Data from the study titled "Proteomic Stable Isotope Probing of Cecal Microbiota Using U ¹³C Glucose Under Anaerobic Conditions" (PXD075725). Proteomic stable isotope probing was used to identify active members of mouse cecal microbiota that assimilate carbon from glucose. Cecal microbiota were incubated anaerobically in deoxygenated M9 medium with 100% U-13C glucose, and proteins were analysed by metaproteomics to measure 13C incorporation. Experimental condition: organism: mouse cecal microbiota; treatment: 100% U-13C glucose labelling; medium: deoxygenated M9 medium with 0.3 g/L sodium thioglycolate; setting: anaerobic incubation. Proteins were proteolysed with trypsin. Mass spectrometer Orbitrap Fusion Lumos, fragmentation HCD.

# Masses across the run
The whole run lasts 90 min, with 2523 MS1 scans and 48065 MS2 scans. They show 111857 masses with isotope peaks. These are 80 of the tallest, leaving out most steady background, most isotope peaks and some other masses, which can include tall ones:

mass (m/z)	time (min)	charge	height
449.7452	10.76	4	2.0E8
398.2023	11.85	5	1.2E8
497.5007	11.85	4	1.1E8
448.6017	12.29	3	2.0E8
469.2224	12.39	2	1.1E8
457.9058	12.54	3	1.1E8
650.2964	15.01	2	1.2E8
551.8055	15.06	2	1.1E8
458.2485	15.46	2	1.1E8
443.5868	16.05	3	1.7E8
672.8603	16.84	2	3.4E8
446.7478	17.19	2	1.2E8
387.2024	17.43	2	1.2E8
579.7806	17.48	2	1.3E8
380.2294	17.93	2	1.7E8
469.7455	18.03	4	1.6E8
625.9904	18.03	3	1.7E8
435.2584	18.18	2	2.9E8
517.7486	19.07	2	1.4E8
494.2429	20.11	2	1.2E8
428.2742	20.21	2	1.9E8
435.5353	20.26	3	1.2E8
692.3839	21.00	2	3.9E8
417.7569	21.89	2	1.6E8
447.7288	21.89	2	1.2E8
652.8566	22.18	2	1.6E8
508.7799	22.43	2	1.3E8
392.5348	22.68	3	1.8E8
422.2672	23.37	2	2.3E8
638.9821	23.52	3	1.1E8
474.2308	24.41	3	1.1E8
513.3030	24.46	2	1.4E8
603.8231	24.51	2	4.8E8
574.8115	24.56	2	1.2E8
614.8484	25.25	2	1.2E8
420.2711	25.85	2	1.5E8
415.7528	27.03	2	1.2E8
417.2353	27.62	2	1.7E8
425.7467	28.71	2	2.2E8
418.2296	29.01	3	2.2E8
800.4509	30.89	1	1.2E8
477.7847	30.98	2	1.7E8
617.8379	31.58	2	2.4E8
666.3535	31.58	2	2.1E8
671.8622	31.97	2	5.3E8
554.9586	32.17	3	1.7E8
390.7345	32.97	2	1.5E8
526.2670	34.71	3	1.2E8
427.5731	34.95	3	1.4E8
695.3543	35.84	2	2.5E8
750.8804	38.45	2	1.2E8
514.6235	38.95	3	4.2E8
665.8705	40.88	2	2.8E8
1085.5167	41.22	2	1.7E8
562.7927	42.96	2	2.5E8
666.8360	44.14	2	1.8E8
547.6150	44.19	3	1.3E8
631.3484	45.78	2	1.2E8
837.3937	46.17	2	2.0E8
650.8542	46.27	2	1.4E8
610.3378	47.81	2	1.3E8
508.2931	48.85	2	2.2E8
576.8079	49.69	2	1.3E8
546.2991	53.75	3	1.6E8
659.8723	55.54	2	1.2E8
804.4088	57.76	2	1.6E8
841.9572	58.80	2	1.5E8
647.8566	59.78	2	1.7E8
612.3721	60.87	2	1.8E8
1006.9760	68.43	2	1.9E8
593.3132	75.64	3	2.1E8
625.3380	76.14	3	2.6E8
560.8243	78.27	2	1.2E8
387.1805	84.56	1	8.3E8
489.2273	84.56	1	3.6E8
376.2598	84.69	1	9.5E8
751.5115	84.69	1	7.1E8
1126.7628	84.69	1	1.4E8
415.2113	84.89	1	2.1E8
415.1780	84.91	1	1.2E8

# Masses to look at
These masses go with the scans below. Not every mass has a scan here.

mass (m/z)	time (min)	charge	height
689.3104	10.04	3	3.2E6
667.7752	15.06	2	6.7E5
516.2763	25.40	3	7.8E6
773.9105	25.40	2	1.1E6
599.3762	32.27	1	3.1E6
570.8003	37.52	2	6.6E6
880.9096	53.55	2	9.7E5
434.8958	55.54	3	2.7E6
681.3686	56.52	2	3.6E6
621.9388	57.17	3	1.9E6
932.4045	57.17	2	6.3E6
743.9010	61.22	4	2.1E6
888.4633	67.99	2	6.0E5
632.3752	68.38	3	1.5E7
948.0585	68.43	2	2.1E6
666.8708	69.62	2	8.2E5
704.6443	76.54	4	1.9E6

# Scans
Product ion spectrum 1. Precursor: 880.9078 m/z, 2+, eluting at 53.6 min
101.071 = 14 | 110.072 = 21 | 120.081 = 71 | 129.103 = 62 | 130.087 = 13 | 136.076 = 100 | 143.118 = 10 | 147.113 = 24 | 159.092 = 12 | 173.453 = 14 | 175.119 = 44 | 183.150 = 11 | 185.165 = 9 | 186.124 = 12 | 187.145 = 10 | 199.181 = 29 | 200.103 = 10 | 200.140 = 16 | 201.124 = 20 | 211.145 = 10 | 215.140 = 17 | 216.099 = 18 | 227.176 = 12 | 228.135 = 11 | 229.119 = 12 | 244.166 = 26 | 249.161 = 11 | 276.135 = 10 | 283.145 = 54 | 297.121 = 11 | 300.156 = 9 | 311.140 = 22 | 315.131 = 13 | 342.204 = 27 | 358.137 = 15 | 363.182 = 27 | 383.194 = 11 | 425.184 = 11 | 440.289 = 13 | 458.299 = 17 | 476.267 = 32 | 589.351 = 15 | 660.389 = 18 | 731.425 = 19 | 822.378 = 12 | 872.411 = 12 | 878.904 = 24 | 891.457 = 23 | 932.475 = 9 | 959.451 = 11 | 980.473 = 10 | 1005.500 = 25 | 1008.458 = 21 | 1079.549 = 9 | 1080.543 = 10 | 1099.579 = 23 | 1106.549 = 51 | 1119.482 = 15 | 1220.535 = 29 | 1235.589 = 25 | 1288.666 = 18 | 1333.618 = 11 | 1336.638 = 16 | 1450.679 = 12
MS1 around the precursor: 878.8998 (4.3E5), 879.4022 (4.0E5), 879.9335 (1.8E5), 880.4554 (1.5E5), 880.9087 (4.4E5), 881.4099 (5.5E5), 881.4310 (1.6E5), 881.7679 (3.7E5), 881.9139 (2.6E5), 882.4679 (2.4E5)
Likeliest peptide: YFNTETNC(+57.02)AAILGMR
Estimated confidence: 0.99
Peak identities:
immonium F 120.081
immonium Y 136.076
y1+ 175.119
int. IL-CO 199.181
int. NT 216.099
int. IL 227.176
a2+ 283.145
b2+ 311.140
y3+ 363.182
b3+ 425.184
y4+ 476.267
y5+ 589.351
y6+ 660.389
y7+ 731.425
y8+ 891.457
y9+ 1005.500
y10+ 1106.549
y11+ 1235.589
y12+ 1336.638
y13+ 1450.679

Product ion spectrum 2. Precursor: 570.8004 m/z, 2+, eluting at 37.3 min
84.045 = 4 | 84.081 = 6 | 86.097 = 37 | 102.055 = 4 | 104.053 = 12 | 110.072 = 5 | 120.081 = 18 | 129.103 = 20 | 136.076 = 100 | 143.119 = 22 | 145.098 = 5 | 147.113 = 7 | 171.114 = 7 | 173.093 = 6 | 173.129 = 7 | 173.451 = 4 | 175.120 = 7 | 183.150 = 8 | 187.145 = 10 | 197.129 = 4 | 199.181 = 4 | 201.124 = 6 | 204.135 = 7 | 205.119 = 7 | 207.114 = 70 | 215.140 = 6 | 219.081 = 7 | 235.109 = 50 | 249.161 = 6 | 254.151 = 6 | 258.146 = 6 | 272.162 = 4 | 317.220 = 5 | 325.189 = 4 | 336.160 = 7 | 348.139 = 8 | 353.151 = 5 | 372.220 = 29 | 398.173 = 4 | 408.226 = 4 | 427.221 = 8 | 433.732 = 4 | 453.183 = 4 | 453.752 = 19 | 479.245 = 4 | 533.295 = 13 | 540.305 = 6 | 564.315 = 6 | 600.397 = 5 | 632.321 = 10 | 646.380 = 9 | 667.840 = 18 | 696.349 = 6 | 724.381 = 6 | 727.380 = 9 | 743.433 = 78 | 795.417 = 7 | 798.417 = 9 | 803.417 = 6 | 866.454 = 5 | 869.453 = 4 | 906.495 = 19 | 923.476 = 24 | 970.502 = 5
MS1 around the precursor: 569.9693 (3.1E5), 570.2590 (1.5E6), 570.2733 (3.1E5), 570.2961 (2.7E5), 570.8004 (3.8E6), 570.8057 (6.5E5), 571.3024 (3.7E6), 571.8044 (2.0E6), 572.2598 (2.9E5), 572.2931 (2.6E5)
Likeliest peptide: GITAAYGVGFGK
Estimated confidence: 0.85
Peak identities:
immonium K-NH3 84.081
immonium L/I 86.097
immonium F 120.081
y1-H2O+ 129.103
immonium Y 136.076
a2+ 143.119
y1+ 147.113
b2+ 171.114
y2+ 204.135
b3-H2O+ 254.151
b3+ 272.162
b4-H2O+ 325.189
y4+ 408.226
y11-H2O++ 533.295
y6+ 564.315
y7+ 727.380
y8+ 798.417
y9+ 869.453
y10+ 970.502

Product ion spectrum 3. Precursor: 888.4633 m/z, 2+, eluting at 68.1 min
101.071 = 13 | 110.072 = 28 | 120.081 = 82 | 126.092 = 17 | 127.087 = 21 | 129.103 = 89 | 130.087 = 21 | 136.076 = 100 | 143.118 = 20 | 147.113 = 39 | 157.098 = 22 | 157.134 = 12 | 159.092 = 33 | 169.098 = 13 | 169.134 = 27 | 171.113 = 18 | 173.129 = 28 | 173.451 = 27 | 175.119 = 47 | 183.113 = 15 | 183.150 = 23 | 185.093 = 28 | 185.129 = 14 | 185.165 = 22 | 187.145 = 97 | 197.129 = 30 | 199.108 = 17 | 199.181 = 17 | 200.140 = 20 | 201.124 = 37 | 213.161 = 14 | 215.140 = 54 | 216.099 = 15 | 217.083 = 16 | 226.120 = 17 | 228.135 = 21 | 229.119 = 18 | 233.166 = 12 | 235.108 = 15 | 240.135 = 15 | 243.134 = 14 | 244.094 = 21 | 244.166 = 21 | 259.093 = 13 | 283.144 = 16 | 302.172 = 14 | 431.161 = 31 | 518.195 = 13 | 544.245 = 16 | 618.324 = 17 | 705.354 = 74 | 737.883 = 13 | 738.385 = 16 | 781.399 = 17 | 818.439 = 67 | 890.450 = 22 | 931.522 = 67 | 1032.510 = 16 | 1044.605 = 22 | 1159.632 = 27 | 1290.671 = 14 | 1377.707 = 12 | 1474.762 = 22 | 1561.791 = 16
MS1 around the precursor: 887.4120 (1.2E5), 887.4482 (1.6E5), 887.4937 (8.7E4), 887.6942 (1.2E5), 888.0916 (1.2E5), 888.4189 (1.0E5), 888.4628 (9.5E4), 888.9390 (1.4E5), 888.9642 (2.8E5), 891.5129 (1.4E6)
Likeliest peptide: TISPSMDILISSNLER
Estimated confidence: 0.99
Peak identities:
y1+ 175.119
a2+ 187.145
b2-H2O+ 197.129
b2+ 215.140
b3+ 302.172
int. PSMD 431.161
int. PSMDI 544.245
y5+ 618.324
y6+ 705.354
y13++ 737.883
y13++ M+1 738.385
y14++ 781.399
y7+ 818.439
y8+ 931.522
y9+ 1044.605
y10+ 1159.632
y11+ 1290.671
y12+ 1377.707
y13+ 1474.762
y14+ 1561.791

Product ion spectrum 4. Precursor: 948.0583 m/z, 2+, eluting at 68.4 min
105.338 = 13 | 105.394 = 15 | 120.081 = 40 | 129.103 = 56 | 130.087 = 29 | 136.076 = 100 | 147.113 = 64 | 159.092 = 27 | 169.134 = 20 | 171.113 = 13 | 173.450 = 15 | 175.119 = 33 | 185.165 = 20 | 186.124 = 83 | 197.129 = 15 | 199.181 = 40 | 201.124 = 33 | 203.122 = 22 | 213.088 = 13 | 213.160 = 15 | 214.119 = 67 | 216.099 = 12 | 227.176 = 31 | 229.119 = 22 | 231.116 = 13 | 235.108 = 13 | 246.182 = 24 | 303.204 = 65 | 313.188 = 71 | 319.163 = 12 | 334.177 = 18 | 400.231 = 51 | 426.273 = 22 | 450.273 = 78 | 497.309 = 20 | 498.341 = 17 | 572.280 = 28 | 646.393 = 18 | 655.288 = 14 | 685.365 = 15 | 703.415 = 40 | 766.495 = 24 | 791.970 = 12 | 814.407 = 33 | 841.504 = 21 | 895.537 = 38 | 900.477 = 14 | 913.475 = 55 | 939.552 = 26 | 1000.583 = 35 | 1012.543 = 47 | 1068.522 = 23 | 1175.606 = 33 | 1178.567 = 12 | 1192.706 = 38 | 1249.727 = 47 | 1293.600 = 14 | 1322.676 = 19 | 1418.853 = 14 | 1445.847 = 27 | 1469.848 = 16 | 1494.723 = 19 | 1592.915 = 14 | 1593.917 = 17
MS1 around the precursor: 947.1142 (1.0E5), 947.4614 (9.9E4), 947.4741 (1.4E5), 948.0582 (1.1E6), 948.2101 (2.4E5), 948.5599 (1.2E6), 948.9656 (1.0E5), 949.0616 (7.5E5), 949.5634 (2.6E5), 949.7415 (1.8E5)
Likeliest peptide: NVVLALREPSLGPVFGVK
Estimated confidence: 0.40
Not ruled out: NVLVALREPSLGPVFGVK [0.35]
These differ by one swap of neighbours.
Peak identities (first sequence):
immonium F 120.081
y1-H2O+ 129.103
y1-NH3+ 130.087
y1+ 147.113
int. PV-CO 169.134
int. LG 171.113
int. VL-CO 185.165
a2+ 186.124
int. PV 197.129
int. SL 201.124
int. VL 213.160
b2+ 214.119
y2+ 246.182
y3+ 303.204
b3+ 313.188
b4+ 426.273
y4+ 450.273
b5+ 497.309
y6+ 646.393
y7+ 703.415
b7+ 766.495
y15++ 791.970
y16++ 841.504
b8+ 895.537
precursor-NH3++ 939.552
y10+ 1000.583
b11+ 1192.706
b12+ 1249.727
b14+ 1445.847
y14+ 1469.848
b15+ 1592.915
b15+ M+1 1593.917

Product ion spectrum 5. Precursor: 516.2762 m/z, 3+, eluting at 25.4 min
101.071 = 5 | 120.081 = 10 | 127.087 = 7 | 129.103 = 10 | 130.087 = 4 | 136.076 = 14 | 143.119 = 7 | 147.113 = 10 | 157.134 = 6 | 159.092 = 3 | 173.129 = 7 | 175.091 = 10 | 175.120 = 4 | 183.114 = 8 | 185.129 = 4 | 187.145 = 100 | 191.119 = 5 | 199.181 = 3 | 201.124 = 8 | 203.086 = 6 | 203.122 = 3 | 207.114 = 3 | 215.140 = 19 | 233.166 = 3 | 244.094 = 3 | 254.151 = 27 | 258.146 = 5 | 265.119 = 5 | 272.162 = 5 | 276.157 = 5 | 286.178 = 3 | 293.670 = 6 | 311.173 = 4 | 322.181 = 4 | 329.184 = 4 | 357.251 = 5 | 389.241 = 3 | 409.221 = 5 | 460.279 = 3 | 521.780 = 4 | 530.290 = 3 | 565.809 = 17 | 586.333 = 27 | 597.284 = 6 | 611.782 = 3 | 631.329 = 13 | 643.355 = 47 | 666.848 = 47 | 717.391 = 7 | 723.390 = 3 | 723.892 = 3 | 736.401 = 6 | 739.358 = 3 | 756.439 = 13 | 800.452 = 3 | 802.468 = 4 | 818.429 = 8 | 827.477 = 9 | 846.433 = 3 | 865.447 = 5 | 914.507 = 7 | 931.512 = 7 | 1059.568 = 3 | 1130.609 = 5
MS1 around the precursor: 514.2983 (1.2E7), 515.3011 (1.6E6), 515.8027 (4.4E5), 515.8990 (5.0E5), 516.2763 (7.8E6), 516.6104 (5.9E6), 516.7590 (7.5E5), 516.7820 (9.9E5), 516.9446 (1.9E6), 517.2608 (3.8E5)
Likeliest peptide: TLAMAQEDKVALEK
Estimated confidence: 0.99
Peak identities:
immonium Q 101.071
y1-H2O+ 129.103
y1-NH3+ 130.087
y1+ 147.113
int. LA-CO 157.134
int. AM-CO 175.091
int. LA 185.129
a2+ 187.145
int. AM 203.086
b2+ 215.140
y2-H2O+ 258.146
y2+ 276.157
b3+ 286.178
y3+ 389.241
y4+ 460.279
y9-NH3++ 521.780
y9++ 530.290
y10++ 565.809
y11++ 631.329
y12++ 666.848
y13++ 723.390
y13++ M+1 723.892
y7+ 802.468
y8+ 931.512
y9+ 1059.568
y10+ 1130.609

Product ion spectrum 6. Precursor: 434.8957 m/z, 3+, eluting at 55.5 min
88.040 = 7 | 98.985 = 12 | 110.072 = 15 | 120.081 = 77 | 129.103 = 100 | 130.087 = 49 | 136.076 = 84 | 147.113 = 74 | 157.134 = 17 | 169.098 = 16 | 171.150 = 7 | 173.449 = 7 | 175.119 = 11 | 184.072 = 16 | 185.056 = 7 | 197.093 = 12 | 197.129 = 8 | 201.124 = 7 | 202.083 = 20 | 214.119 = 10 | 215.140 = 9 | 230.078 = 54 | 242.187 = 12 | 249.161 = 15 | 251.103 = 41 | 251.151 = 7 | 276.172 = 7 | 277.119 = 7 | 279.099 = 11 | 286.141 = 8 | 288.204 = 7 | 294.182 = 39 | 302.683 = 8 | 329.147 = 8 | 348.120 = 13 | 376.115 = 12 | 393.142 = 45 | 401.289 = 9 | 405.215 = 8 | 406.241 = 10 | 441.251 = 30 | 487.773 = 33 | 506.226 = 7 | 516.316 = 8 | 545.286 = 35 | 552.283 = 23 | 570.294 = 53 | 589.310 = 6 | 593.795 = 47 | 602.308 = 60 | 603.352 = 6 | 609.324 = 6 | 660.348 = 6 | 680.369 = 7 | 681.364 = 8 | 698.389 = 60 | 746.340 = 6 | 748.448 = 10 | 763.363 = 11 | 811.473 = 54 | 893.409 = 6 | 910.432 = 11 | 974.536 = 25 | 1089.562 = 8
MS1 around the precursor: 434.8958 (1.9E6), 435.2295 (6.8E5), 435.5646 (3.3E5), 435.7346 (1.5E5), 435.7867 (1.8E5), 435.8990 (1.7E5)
Likeliest peptide: unassigned

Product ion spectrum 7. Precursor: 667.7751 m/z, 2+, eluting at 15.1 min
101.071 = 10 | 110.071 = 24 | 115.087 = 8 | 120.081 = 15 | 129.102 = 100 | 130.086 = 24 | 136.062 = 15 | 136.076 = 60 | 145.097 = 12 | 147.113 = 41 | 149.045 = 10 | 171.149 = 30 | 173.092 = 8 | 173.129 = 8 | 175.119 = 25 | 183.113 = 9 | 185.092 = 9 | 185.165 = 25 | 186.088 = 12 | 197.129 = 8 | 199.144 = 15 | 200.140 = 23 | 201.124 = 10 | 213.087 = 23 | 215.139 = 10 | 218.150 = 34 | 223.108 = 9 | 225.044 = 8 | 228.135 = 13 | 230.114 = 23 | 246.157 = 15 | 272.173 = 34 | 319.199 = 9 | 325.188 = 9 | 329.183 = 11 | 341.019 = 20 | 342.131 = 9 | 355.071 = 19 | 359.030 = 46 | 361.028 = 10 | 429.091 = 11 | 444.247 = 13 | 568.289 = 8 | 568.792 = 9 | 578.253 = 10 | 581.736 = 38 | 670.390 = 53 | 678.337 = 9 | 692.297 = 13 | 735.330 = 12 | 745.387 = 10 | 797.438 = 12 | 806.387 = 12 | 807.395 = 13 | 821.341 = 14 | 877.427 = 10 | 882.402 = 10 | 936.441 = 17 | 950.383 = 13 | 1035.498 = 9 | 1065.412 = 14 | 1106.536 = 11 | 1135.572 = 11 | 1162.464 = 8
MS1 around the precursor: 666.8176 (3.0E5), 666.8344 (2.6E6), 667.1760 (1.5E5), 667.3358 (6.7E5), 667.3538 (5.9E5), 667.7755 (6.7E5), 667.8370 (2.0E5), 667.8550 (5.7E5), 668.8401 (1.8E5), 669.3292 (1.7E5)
Likeliest peptide: ATPDEENGC(+57.02)WR
Estimated confidence: 0.90
Peak identities:
a2+ 145.097
b2+ 173.092
y1+ 175.119
y4+ 578.253
y9++ 581.736
y5+ 692.297
y6+ 821.341
y7+ 950.383
y8+ 1065.412
y9+ 1162.464

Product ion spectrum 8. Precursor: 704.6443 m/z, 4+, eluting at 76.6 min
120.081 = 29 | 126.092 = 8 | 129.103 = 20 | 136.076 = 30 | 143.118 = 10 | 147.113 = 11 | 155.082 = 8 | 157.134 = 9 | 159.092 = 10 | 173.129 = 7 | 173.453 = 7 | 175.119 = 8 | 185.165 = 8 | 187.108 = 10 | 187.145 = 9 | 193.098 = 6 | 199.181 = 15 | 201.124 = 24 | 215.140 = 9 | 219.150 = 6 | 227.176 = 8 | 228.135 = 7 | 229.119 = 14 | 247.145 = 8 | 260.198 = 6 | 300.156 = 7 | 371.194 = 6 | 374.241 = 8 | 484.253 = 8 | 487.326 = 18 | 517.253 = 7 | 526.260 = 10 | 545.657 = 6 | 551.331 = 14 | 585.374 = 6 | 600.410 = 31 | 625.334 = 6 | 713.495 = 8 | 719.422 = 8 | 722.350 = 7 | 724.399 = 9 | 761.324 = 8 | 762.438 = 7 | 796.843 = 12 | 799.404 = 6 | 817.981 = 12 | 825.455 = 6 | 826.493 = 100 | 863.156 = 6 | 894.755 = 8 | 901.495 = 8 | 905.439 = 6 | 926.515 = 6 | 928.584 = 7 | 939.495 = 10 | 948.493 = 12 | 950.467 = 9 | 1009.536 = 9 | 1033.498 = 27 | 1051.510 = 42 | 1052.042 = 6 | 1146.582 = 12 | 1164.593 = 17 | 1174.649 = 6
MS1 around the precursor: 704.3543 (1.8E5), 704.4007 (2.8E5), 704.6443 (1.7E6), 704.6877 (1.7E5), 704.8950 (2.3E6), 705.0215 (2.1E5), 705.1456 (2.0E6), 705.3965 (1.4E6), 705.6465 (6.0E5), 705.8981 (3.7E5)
Likeliest peptide: IDGVAHELDTIPGVKQDVTNIILNLK
Estimated confidence: 0.99
Peak identities:
y1-H2O+ 129.103
y1+ 147.113
int. PG 155.082
int. TI-CO 187.145
int. II-CO 199.181
a2+ 201.124
int. TI 215.140
int. II 227.176
int. NI 228.135
b2+ 229.119
y2+ 260.198
y3+ 374.241
y4+ 487.326
b10-H2O++ 517.253
b10++ 526.260
y15+++ 551.331
y5+ 600.410
int. PGVKQD 625.334
y6+ 713.495
b7+ 722.350
y15-NH3++ 817.981
y15++ 826.493
y24+++ 863.156
y25+++ 901.495
y8+ 928.584
b9+ 950.467
b10-H2O+ 1033.498
b10+ 1051.510
b20++ 1052.042
b11-H2O+ 1146.582
b11+ 1164.593

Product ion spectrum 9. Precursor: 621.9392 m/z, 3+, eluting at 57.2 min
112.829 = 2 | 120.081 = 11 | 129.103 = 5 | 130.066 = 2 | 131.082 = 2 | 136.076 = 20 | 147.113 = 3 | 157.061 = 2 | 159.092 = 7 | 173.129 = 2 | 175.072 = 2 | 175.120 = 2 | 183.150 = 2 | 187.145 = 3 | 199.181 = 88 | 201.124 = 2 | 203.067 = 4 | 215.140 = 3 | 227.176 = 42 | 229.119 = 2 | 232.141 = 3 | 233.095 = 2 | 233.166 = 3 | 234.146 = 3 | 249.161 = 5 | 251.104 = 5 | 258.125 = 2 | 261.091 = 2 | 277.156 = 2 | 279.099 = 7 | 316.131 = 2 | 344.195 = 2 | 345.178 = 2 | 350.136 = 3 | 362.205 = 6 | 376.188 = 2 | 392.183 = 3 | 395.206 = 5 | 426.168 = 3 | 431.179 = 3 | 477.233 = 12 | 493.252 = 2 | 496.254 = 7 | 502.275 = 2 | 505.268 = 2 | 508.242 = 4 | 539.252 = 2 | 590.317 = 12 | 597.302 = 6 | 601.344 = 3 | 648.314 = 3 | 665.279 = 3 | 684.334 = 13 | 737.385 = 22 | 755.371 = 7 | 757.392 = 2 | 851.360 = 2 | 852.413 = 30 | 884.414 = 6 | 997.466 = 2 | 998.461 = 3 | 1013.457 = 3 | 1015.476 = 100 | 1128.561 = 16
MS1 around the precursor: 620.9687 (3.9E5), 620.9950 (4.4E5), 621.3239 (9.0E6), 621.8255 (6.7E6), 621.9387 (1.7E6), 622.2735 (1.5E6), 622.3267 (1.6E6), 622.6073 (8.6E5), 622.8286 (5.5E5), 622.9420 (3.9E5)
Likeliest peptide: SDIDYAWEEASTTYGR
Estimated confidence: 0.99
Peak identities:
immonium Y 136.076
immonium W 159.092
a2+ 175.072
y1+ 175.120
b2+ 203.067
y2+ 232.141
y3+ 395.206
b4+ 431.179
y4+ 496.254
y5+ 597.302
b6+ 665.279
y6+ 684.334
y7+ 755.371
b7+ 851.360
y8+ 884.414
y9+ 1013.457
Further peaks fit a co-eluting peptide: ILYDFLDQSK, charge 2, m/z 621.32; its peaks: y1+ 147.113, b2+ 227.176, y2+ 234.146, y3+ 362.205, y4+ 477.233, b4+ 505.268, y5+ 590.317, y6+ 737.385, y7+ 852.413, y8+ 1015.476, y9+ 1128.561

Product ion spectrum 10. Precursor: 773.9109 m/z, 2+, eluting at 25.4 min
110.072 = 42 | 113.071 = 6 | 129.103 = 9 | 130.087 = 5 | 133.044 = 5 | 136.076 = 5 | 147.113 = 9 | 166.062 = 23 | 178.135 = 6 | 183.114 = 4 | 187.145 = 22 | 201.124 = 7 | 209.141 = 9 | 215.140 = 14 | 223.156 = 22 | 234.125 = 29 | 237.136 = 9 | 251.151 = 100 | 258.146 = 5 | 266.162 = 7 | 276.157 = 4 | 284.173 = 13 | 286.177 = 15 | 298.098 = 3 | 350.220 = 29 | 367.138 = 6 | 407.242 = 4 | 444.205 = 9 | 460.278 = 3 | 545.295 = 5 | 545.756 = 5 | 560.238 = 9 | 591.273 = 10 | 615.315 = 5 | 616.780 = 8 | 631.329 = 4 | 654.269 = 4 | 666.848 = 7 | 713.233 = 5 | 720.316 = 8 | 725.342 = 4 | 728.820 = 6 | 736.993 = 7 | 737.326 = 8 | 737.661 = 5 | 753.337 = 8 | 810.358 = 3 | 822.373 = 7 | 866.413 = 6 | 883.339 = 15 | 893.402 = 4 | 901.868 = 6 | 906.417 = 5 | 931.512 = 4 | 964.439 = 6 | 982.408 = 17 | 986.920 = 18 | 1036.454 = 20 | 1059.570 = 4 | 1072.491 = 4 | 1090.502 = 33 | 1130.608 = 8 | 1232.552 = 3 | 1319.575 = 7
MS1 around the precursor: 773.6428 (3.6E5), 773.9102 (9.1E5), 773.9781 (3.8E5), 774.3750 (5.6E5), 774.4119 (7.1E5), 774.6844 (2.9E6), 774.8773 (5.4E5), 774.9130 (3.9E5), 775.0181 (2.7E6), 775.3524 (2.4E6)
Same neutral mass as scan 5, in a different charge state and at about the same time. Shared peaks include that scan's y1+, y2+, y4+, y8+, y9+, y10+, y11++ and y12++.
Likeliest peptide: TLAMAQEDKVALEK
Estimated confidence: 0.90
Peak identities:
y1-H2O+ 129.103
y1-NH3+ 130.087
y1+ 147.113
a2+ 187.145
b2+ 215.140
y2-H2O+ 258.146
y2+ 276.157
b3+ 286.177
y4+ 460.278
y11++ 631.329
y12++ 666.848
y8+ 931.512
y9+ 1059.570
y10+ 1130.608
Further peaks fit a co-eluting peptide: LHVGIC(+57.02)GEHGGDPSSVEFC(+57.02)HK, charge 3, m/z 774.68; its peaks: b2+ 251.151, y2+ 284.173, b3+ 350.220, b4+ 407.242, y3+ 444.205, y4+ 591.273, y5+ 720.316, y7+ 906.417, y9+ 1090.502, b12+ 1232.552, y12+ 1319.575

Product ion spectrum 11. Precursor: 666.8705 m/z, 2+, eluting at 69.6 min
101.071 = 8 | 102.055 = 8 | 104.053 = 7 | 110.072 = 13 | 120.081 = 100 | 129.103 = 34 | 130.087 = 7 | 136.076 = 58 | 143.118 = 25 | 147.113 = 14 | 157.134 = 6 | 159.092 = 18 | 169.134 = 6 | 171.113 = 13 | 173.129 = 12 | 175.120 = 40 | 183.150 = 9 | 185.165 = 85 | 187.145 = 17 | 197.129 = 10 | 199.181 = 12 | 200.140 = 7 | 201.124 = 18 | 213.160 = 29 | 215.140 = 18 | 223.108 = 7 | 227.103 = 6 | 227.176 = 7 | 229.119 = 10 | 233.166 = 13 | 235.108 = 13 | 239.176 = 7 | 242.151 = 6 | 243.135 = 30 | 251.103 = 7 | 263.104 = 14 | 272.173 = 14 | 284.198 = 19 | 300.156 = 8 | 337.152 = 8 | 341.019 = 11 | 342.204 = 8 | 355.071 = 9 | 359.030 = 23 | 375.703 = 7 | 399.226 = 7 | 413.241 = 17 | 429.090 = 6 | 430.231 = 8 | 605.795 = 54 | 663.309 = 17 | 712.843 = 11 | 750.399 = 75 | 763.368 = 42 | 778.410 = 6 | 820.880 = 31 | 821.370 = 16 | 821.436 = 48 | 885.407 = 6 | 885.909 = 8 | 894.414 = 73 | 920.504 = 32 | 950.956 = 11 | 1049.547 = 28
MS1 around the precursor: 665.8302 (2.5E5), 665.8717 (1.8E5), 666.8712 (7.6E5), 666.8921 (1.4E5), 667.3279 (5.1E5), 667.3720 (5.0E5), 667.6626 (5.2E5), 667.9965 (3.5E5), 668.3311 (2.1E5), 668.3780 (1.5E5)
Likeliest peptide: GLIEVAPLAYMR
Estimated confidence: 0.99
Peak identities:
immonium E 102.055
immonium M 104.053
immonium Y 136.076
a2+ 143.118
b2+ 171.113
y1+ 175.120
b3+ 284.198
int. EVA 300.156
int. IEV 342.204
y6++ 375.703
b4+ 413.241
y6+ 750.399
y7+ 821.436
y8+ 920.504
y9+ 1049.547

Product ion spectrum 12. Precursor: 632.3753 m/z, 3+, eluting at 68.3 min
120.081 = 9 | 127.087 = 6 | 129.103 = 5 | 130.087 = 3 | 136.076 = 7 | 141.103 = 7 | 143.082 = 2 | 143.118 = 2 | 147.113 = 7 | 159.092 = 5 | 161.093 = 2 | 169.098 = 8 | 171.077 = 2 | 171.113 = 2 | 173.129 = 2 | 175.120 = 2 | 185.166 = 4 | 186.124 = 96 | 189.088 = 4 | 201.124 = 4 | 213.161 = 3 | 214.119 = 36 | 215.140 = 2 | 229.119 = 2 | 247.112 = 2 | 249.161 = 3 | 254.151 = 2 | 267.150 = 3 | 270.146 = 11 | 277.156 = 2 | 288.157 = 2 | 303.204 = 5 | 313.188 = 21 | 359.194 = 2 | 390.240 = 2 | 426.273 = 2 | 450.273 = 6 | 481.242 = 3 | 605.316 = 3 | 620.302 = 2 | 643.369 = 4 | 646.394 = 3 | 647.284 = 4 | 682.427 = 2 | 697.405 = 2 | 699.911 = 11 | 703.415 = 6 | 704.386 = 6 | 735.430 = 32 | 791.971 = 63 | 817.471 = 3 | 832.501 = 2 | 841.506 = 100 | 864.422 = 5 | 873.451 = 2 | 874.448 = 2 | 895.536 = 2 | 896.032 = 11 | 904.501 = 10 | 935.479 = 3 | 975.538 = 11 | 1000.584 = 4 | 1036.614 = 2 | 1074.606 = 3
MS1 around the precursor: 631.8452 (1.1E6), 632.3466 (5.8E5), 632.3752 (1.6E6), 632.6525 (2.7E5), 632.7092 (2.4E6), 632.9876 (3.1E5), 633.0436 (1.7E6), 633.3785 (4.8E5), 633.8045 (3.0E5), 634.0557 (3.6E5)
Likeliest peptide: NVVLALREPSLGPVFGVK
Estimated confidence: 0.60
Not ruled out: NVLVALREPSLGPVFGVK [0.15]
These differ by one swap of neighbours.
Peak identities (first sequence):
immonium F 120.081
y1-H2O+ 129.103
y1-NH3+ 130.087
int. LG-CO 143.118
y1+ 147.113
int. LG 171.113
int. SL-CO 173.129
int. VL-CO 185.166
a2+ 186.124
int. SL 201.124
int. VL 213.161
b2+ 214.119
int. GPV 254.151
y3+ 303.204
b3+ 313.188
b4+ 426.273
y4+ 450.273
y12++ 643.369
y6+ 646.394
y13++ 699.911
y7+ 703.415
y14++ 735.430
y15++ 791.971
y16-H2O++ 832.501
y16++ 841.506
b8+ 895.536
y10+ 1000.584

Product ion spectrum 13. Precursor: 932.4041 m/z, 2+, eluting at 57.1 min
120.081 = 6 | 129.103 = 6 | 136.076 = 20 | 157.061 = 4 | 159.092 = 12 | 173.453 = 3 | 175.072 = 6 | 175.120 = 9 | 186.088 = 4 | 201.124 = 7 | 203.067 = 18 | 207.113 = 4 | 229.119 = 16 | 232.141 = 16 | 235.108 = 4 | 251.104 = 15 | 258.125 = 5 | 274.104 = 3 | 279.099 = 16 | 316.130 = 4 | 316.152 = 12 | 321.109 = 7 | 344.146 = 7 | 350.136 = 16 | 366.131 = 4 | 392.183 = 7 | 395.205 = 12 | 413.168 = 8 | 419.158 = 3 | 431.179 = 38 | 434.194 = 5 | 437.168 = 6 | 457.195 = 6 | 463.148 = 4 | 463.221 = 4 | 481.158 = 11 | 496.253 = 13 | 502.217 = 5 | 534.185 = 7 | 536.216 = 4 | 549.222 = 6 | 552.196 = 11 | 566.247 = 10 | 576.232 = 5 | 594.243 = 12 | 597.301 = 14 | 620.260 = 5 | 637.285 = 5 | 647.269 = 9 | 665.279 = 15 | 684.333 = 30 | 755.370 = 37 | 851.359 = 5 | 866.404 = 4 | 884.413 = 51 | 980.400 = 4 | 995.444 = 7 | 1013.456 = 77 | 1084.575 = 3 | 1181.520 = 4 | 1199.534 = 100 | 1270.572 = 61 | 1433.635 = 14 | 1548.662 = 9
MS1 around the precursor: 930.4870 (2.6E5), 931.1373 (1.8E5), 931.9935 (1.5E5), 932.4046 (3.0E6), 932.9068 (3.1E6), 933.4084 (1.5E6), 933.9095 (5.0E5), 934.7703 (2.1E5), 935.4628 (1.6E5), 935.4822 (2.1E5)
Same neutral mass as scan 9, in a different charge state and at about the same time. Shared peaks include scan 9's y2+, y3+, y4+, y5+, y6+, y7+, y8+ and y9+.
Likeliest peptide: SDIDYAWEEASTTYGR
Estimated confidence: 0.99
Peak identities:
immonium Y 136.076
immonium W 159.092
a2+ 175.072
y1+ 175.120
int. DI-CO 201.124
b2+ 203.067
int. YA-CO 207.113
int. DI 229.119
y2+ 232.141
int. YA 235.108
int. DY-CO 251.104
int. AW 258.125
int. DY 279.099
int. WE 316.130
b3+ 316.152
int. DID 344.146
int. DYA 350.136
int. IDY 392.183
y3+ 395.205
b4-H2O+ 413.168
b4+ 431.179
y8-NH3++ 434.194
int. IDYA 463.221
y4+ 496.253
int. DYAW 536.216
a5+ 566.247
b5-H2O+ 576.232
b5+ 594.243
y5+ 597.301
a6+ 637.285
b6-H2O+ 647.269
b6+ 665.279
y6+ 684.333
y7+ 755.370
b7+ 851.359
y8-H2O+ 866.404
y8+ 884.413
b8+ 980.400
y9-H2O+ 995.444
y9+ 1013.456
y10-H2O+ 1181.520
y10+ 1199.534
y11+ 1270.572
y12+ 1433.635
y13+ 1548.662

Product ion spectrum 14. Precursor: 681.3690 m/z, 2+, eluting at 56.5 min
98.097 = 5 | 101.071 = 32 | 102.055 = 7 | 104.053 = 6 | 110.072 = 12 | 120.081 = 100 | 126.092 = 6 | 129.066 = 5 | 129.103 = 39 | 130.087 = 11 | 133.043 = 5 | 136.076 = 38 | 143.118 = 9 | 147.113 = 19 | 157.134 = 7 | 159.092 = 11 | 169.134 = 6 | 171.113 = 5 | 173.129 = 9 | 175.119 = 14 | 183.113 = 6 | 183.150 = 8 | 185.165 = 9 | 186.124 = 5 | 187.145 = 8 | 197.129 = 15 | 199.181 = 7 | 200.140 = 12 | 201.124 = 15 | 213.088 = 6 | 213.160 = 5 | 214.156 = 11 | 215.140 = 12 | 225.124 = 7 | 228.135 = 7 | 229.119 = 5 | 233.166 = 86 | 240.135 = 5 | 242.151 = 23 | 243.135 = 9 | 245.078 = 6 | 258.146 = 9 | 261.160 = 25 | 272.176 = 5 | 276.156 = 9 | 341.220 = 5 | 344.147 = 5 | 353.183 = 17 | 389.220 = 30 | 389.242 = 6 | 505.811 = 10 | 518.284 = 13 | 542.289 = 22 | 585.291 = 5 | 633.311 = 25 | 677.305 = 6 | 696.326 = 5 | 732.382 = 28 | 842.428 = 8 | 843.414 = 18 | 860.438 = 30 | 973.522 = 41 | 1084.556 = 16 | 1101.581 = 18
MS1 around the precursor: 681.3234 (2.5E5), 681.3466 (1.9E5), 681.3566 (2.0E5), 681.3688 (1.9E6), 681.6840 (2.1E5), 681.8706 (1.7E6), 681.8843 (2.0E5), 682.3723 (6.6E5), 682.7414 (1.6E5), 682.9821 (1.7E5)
Likeliest peptide: FLQLQVDELEK
Estimated confidence: 0.99
Peak identities:
immonium Q 101.071
immonium E 102.055
immonium F 120.081
y1-H2O+ 129.103
y1-NH3+ 130.087
y1+ 147.113
int. QV-CO 200.140
int. LQ-CO 214.156
int. EL-CO 215.140
int. EL-H2O 225.124
int. QV 228.135
a2+ 233.166
int. LQ 242.151
int. EL 243.135
int. DE 245.078
y2-H2O+ 258.146
b2+ 261.160
y2+ 276.156
int. LQV 341.220
int. VDE 344.147
b3+ 389.220
y3+ 389.242
y4+ 518.284
y9-H2O++ 542.289
y5+ 633.311
y6+ 732.382
y7-H2O+ 842.428
y7-NH3+ 843.414
y7+ 860.438
y8+ 973.522
y9-NH3+ 1084.556
y9+ 1101.581

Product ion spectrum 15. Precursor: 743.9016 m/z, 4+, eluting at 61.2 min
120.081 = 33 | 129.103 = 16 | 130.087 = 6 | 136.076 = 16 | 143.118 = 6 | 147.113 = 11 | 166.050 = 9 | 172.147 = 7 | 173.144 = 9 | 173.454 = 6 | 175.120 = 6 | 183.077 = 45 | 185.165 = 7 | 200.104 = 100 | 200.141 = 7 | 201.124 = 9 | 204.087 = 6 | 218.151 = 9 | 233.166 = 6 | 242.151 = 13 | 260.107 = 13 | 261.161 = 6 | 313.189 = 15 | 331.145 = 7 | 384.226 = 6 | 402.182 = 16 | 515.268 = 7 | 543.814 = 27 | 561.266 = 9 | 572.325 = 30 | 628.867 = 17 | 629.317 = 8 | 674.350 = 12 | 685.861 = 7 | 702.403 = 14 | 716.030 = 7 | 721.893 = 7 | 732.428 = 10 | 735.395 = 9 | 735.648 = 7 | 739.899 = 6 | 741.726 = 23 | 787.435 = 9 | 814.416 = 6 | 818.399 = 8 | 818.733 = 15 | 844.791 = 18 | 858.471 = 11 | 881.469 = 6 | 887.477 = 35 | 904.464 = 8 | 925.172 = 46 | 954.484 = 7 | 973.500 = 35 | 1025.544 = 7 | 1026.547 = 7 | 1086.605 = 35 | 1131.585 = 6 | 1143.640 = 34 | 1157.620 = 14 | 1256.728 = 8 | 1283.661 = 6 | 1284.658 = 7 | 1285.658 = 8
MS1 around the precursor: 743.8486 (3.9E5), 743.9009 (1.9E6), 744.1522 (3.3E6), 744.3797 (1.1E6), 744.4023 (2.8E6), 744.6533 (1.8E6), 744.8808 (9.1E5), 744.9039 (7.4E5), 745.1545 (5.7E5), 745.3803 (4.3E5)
Likeliest peptide: AQIQDENRPIGSFLFLGPTGVGKTEVAK
Estimated confidence: 0.90
Peak identities:
immonium F 120.081
y1-H2O+ 129.103
y1-NH3+ 130.087
y1+ 147.113
b2-NH3+ 183.077
b2+ 200.104
y2-H2O+ 200.141
y2-NH3+ 201.124
y2+ 218.151
int. FL-CO 233.166
int. QI 242.151
int. FL 261.161
b3+ 313.189
y11++ 543.814
y12++ 572.325
y13++ 628.867
y14++ 702.403
y7+ 732.428
y24+++ 844.791
y25+++ 887.477
y26+++ 925.172
y12+ 1143.640
y13+ 1256.728
Further peaks fit a co-eluting peptide: MGAAAIDALLEEQR, charge 2, m/z 744.38; its peaks: y1+ 175.120, b3+ 260.107, b4+ 331.145, b5+ 402.182, b6+ 515.268, y4+ 561.266, y5+ 674.350, y6+ 787.435, b9+ 814.416, y7+ 858.471, y8+ 973.500, y10+ 1157.620

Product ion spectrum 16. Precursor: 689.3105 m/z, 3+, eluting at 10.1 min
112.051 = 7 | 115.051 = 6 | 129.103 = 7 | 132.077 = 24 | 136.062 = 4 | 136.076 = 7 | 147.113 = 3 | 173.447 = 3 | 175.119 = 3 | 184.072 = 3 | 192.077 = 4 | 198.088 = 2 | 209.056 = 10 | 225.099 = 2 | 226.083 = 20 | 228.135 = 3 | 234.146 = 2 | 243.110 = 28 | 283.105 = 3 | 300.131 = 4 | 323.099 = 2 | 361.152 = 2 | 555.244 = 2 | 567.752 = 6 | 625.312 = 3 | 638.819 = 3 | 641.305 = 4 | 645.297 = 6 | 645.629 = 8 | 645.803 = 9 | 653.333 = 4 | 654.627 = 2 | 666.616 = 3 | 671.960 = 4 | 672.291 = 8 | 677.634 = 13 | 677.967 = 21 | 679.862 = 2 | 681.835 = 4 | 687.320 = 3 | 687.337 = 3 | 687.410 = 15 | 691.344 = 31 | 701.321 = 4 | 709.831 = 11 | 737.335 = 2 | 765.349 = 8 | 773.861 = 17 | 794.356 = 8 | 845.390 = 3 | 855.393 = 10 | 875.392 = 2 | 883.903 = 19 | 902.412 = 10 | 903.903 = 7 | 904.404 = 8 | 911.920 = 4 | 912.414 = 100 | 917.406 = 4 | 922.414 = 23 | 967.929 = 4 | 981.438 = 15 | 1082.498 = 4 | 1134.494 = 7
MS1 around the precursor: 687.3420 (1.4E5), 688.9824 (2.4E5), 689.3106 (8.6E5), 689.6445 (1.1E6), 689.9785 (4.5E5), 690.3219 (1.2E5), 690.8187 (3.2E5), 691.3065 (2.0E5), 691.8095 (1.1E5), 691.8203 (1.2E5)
Likeliest peptide: NQGGYQQRPN(+0.98)QGGYNNNR
Estimated confidence: 0.98
Peak identities:
int. GG 115.051
immonium Y 136.076
y1+ 175.119
b2-H2O+ 225.099
b2-NH3+ 226.083
b2+ 243.110
b3-NH3+ 283.105
b3+ 300.131
y10++ 567.752
y11++ 645.803
y12-NH3++ 701.321
y12++ 709.831
y6+ 737.335
y13-NH3++ 765.349
y13++ 773.861
y7+ 794.356
y14++ 855.393
y15-NH3++ 875.392
y15++ 883.903
y16-NH3++ 903.903
y16-NH3++ M+1 904.404
y16++ 912.414
y8+ 922.414
y17-NH3++ 967.929
y10+ 1134.494

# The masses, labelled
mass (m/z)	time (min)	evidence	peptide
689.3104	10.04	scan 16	NQGGYQQRPN(+0.98)QGGYNNNR
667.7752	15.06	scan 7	ATPDEENGC(+57.02)WR
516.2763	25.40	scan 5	TLAMAQEDKVALEK
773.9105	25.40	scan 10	TLAMAQEDKVALEK
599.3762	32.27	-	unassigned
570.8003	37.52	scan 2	GITAAYGVGFGK
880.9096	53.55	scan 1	YFNTETNC(+57.02)AAILGMR
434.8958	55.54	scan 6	unassigned
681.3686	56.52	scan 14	FLQLQVDELEK
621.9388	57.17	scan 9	SDIDYAWEEASTTYGR
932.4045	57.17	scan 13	SDIDYAWEEASTTYGR
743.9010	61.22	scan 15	AQIQDENRPIGSFLFLGPTGVGKTEVAK
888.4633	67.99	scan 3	TISPSMDILISSNLER
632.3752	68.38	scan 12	NVVLALREPSLGPVFGVK (uncertain)
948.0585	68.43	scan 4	NVVLALREPSLGPVFGVK (only a guess)
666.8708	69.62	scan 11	GLIEVAPLAYMR
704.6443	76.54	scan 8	IDGVAHELDTIPGVKQDVTNIILNLK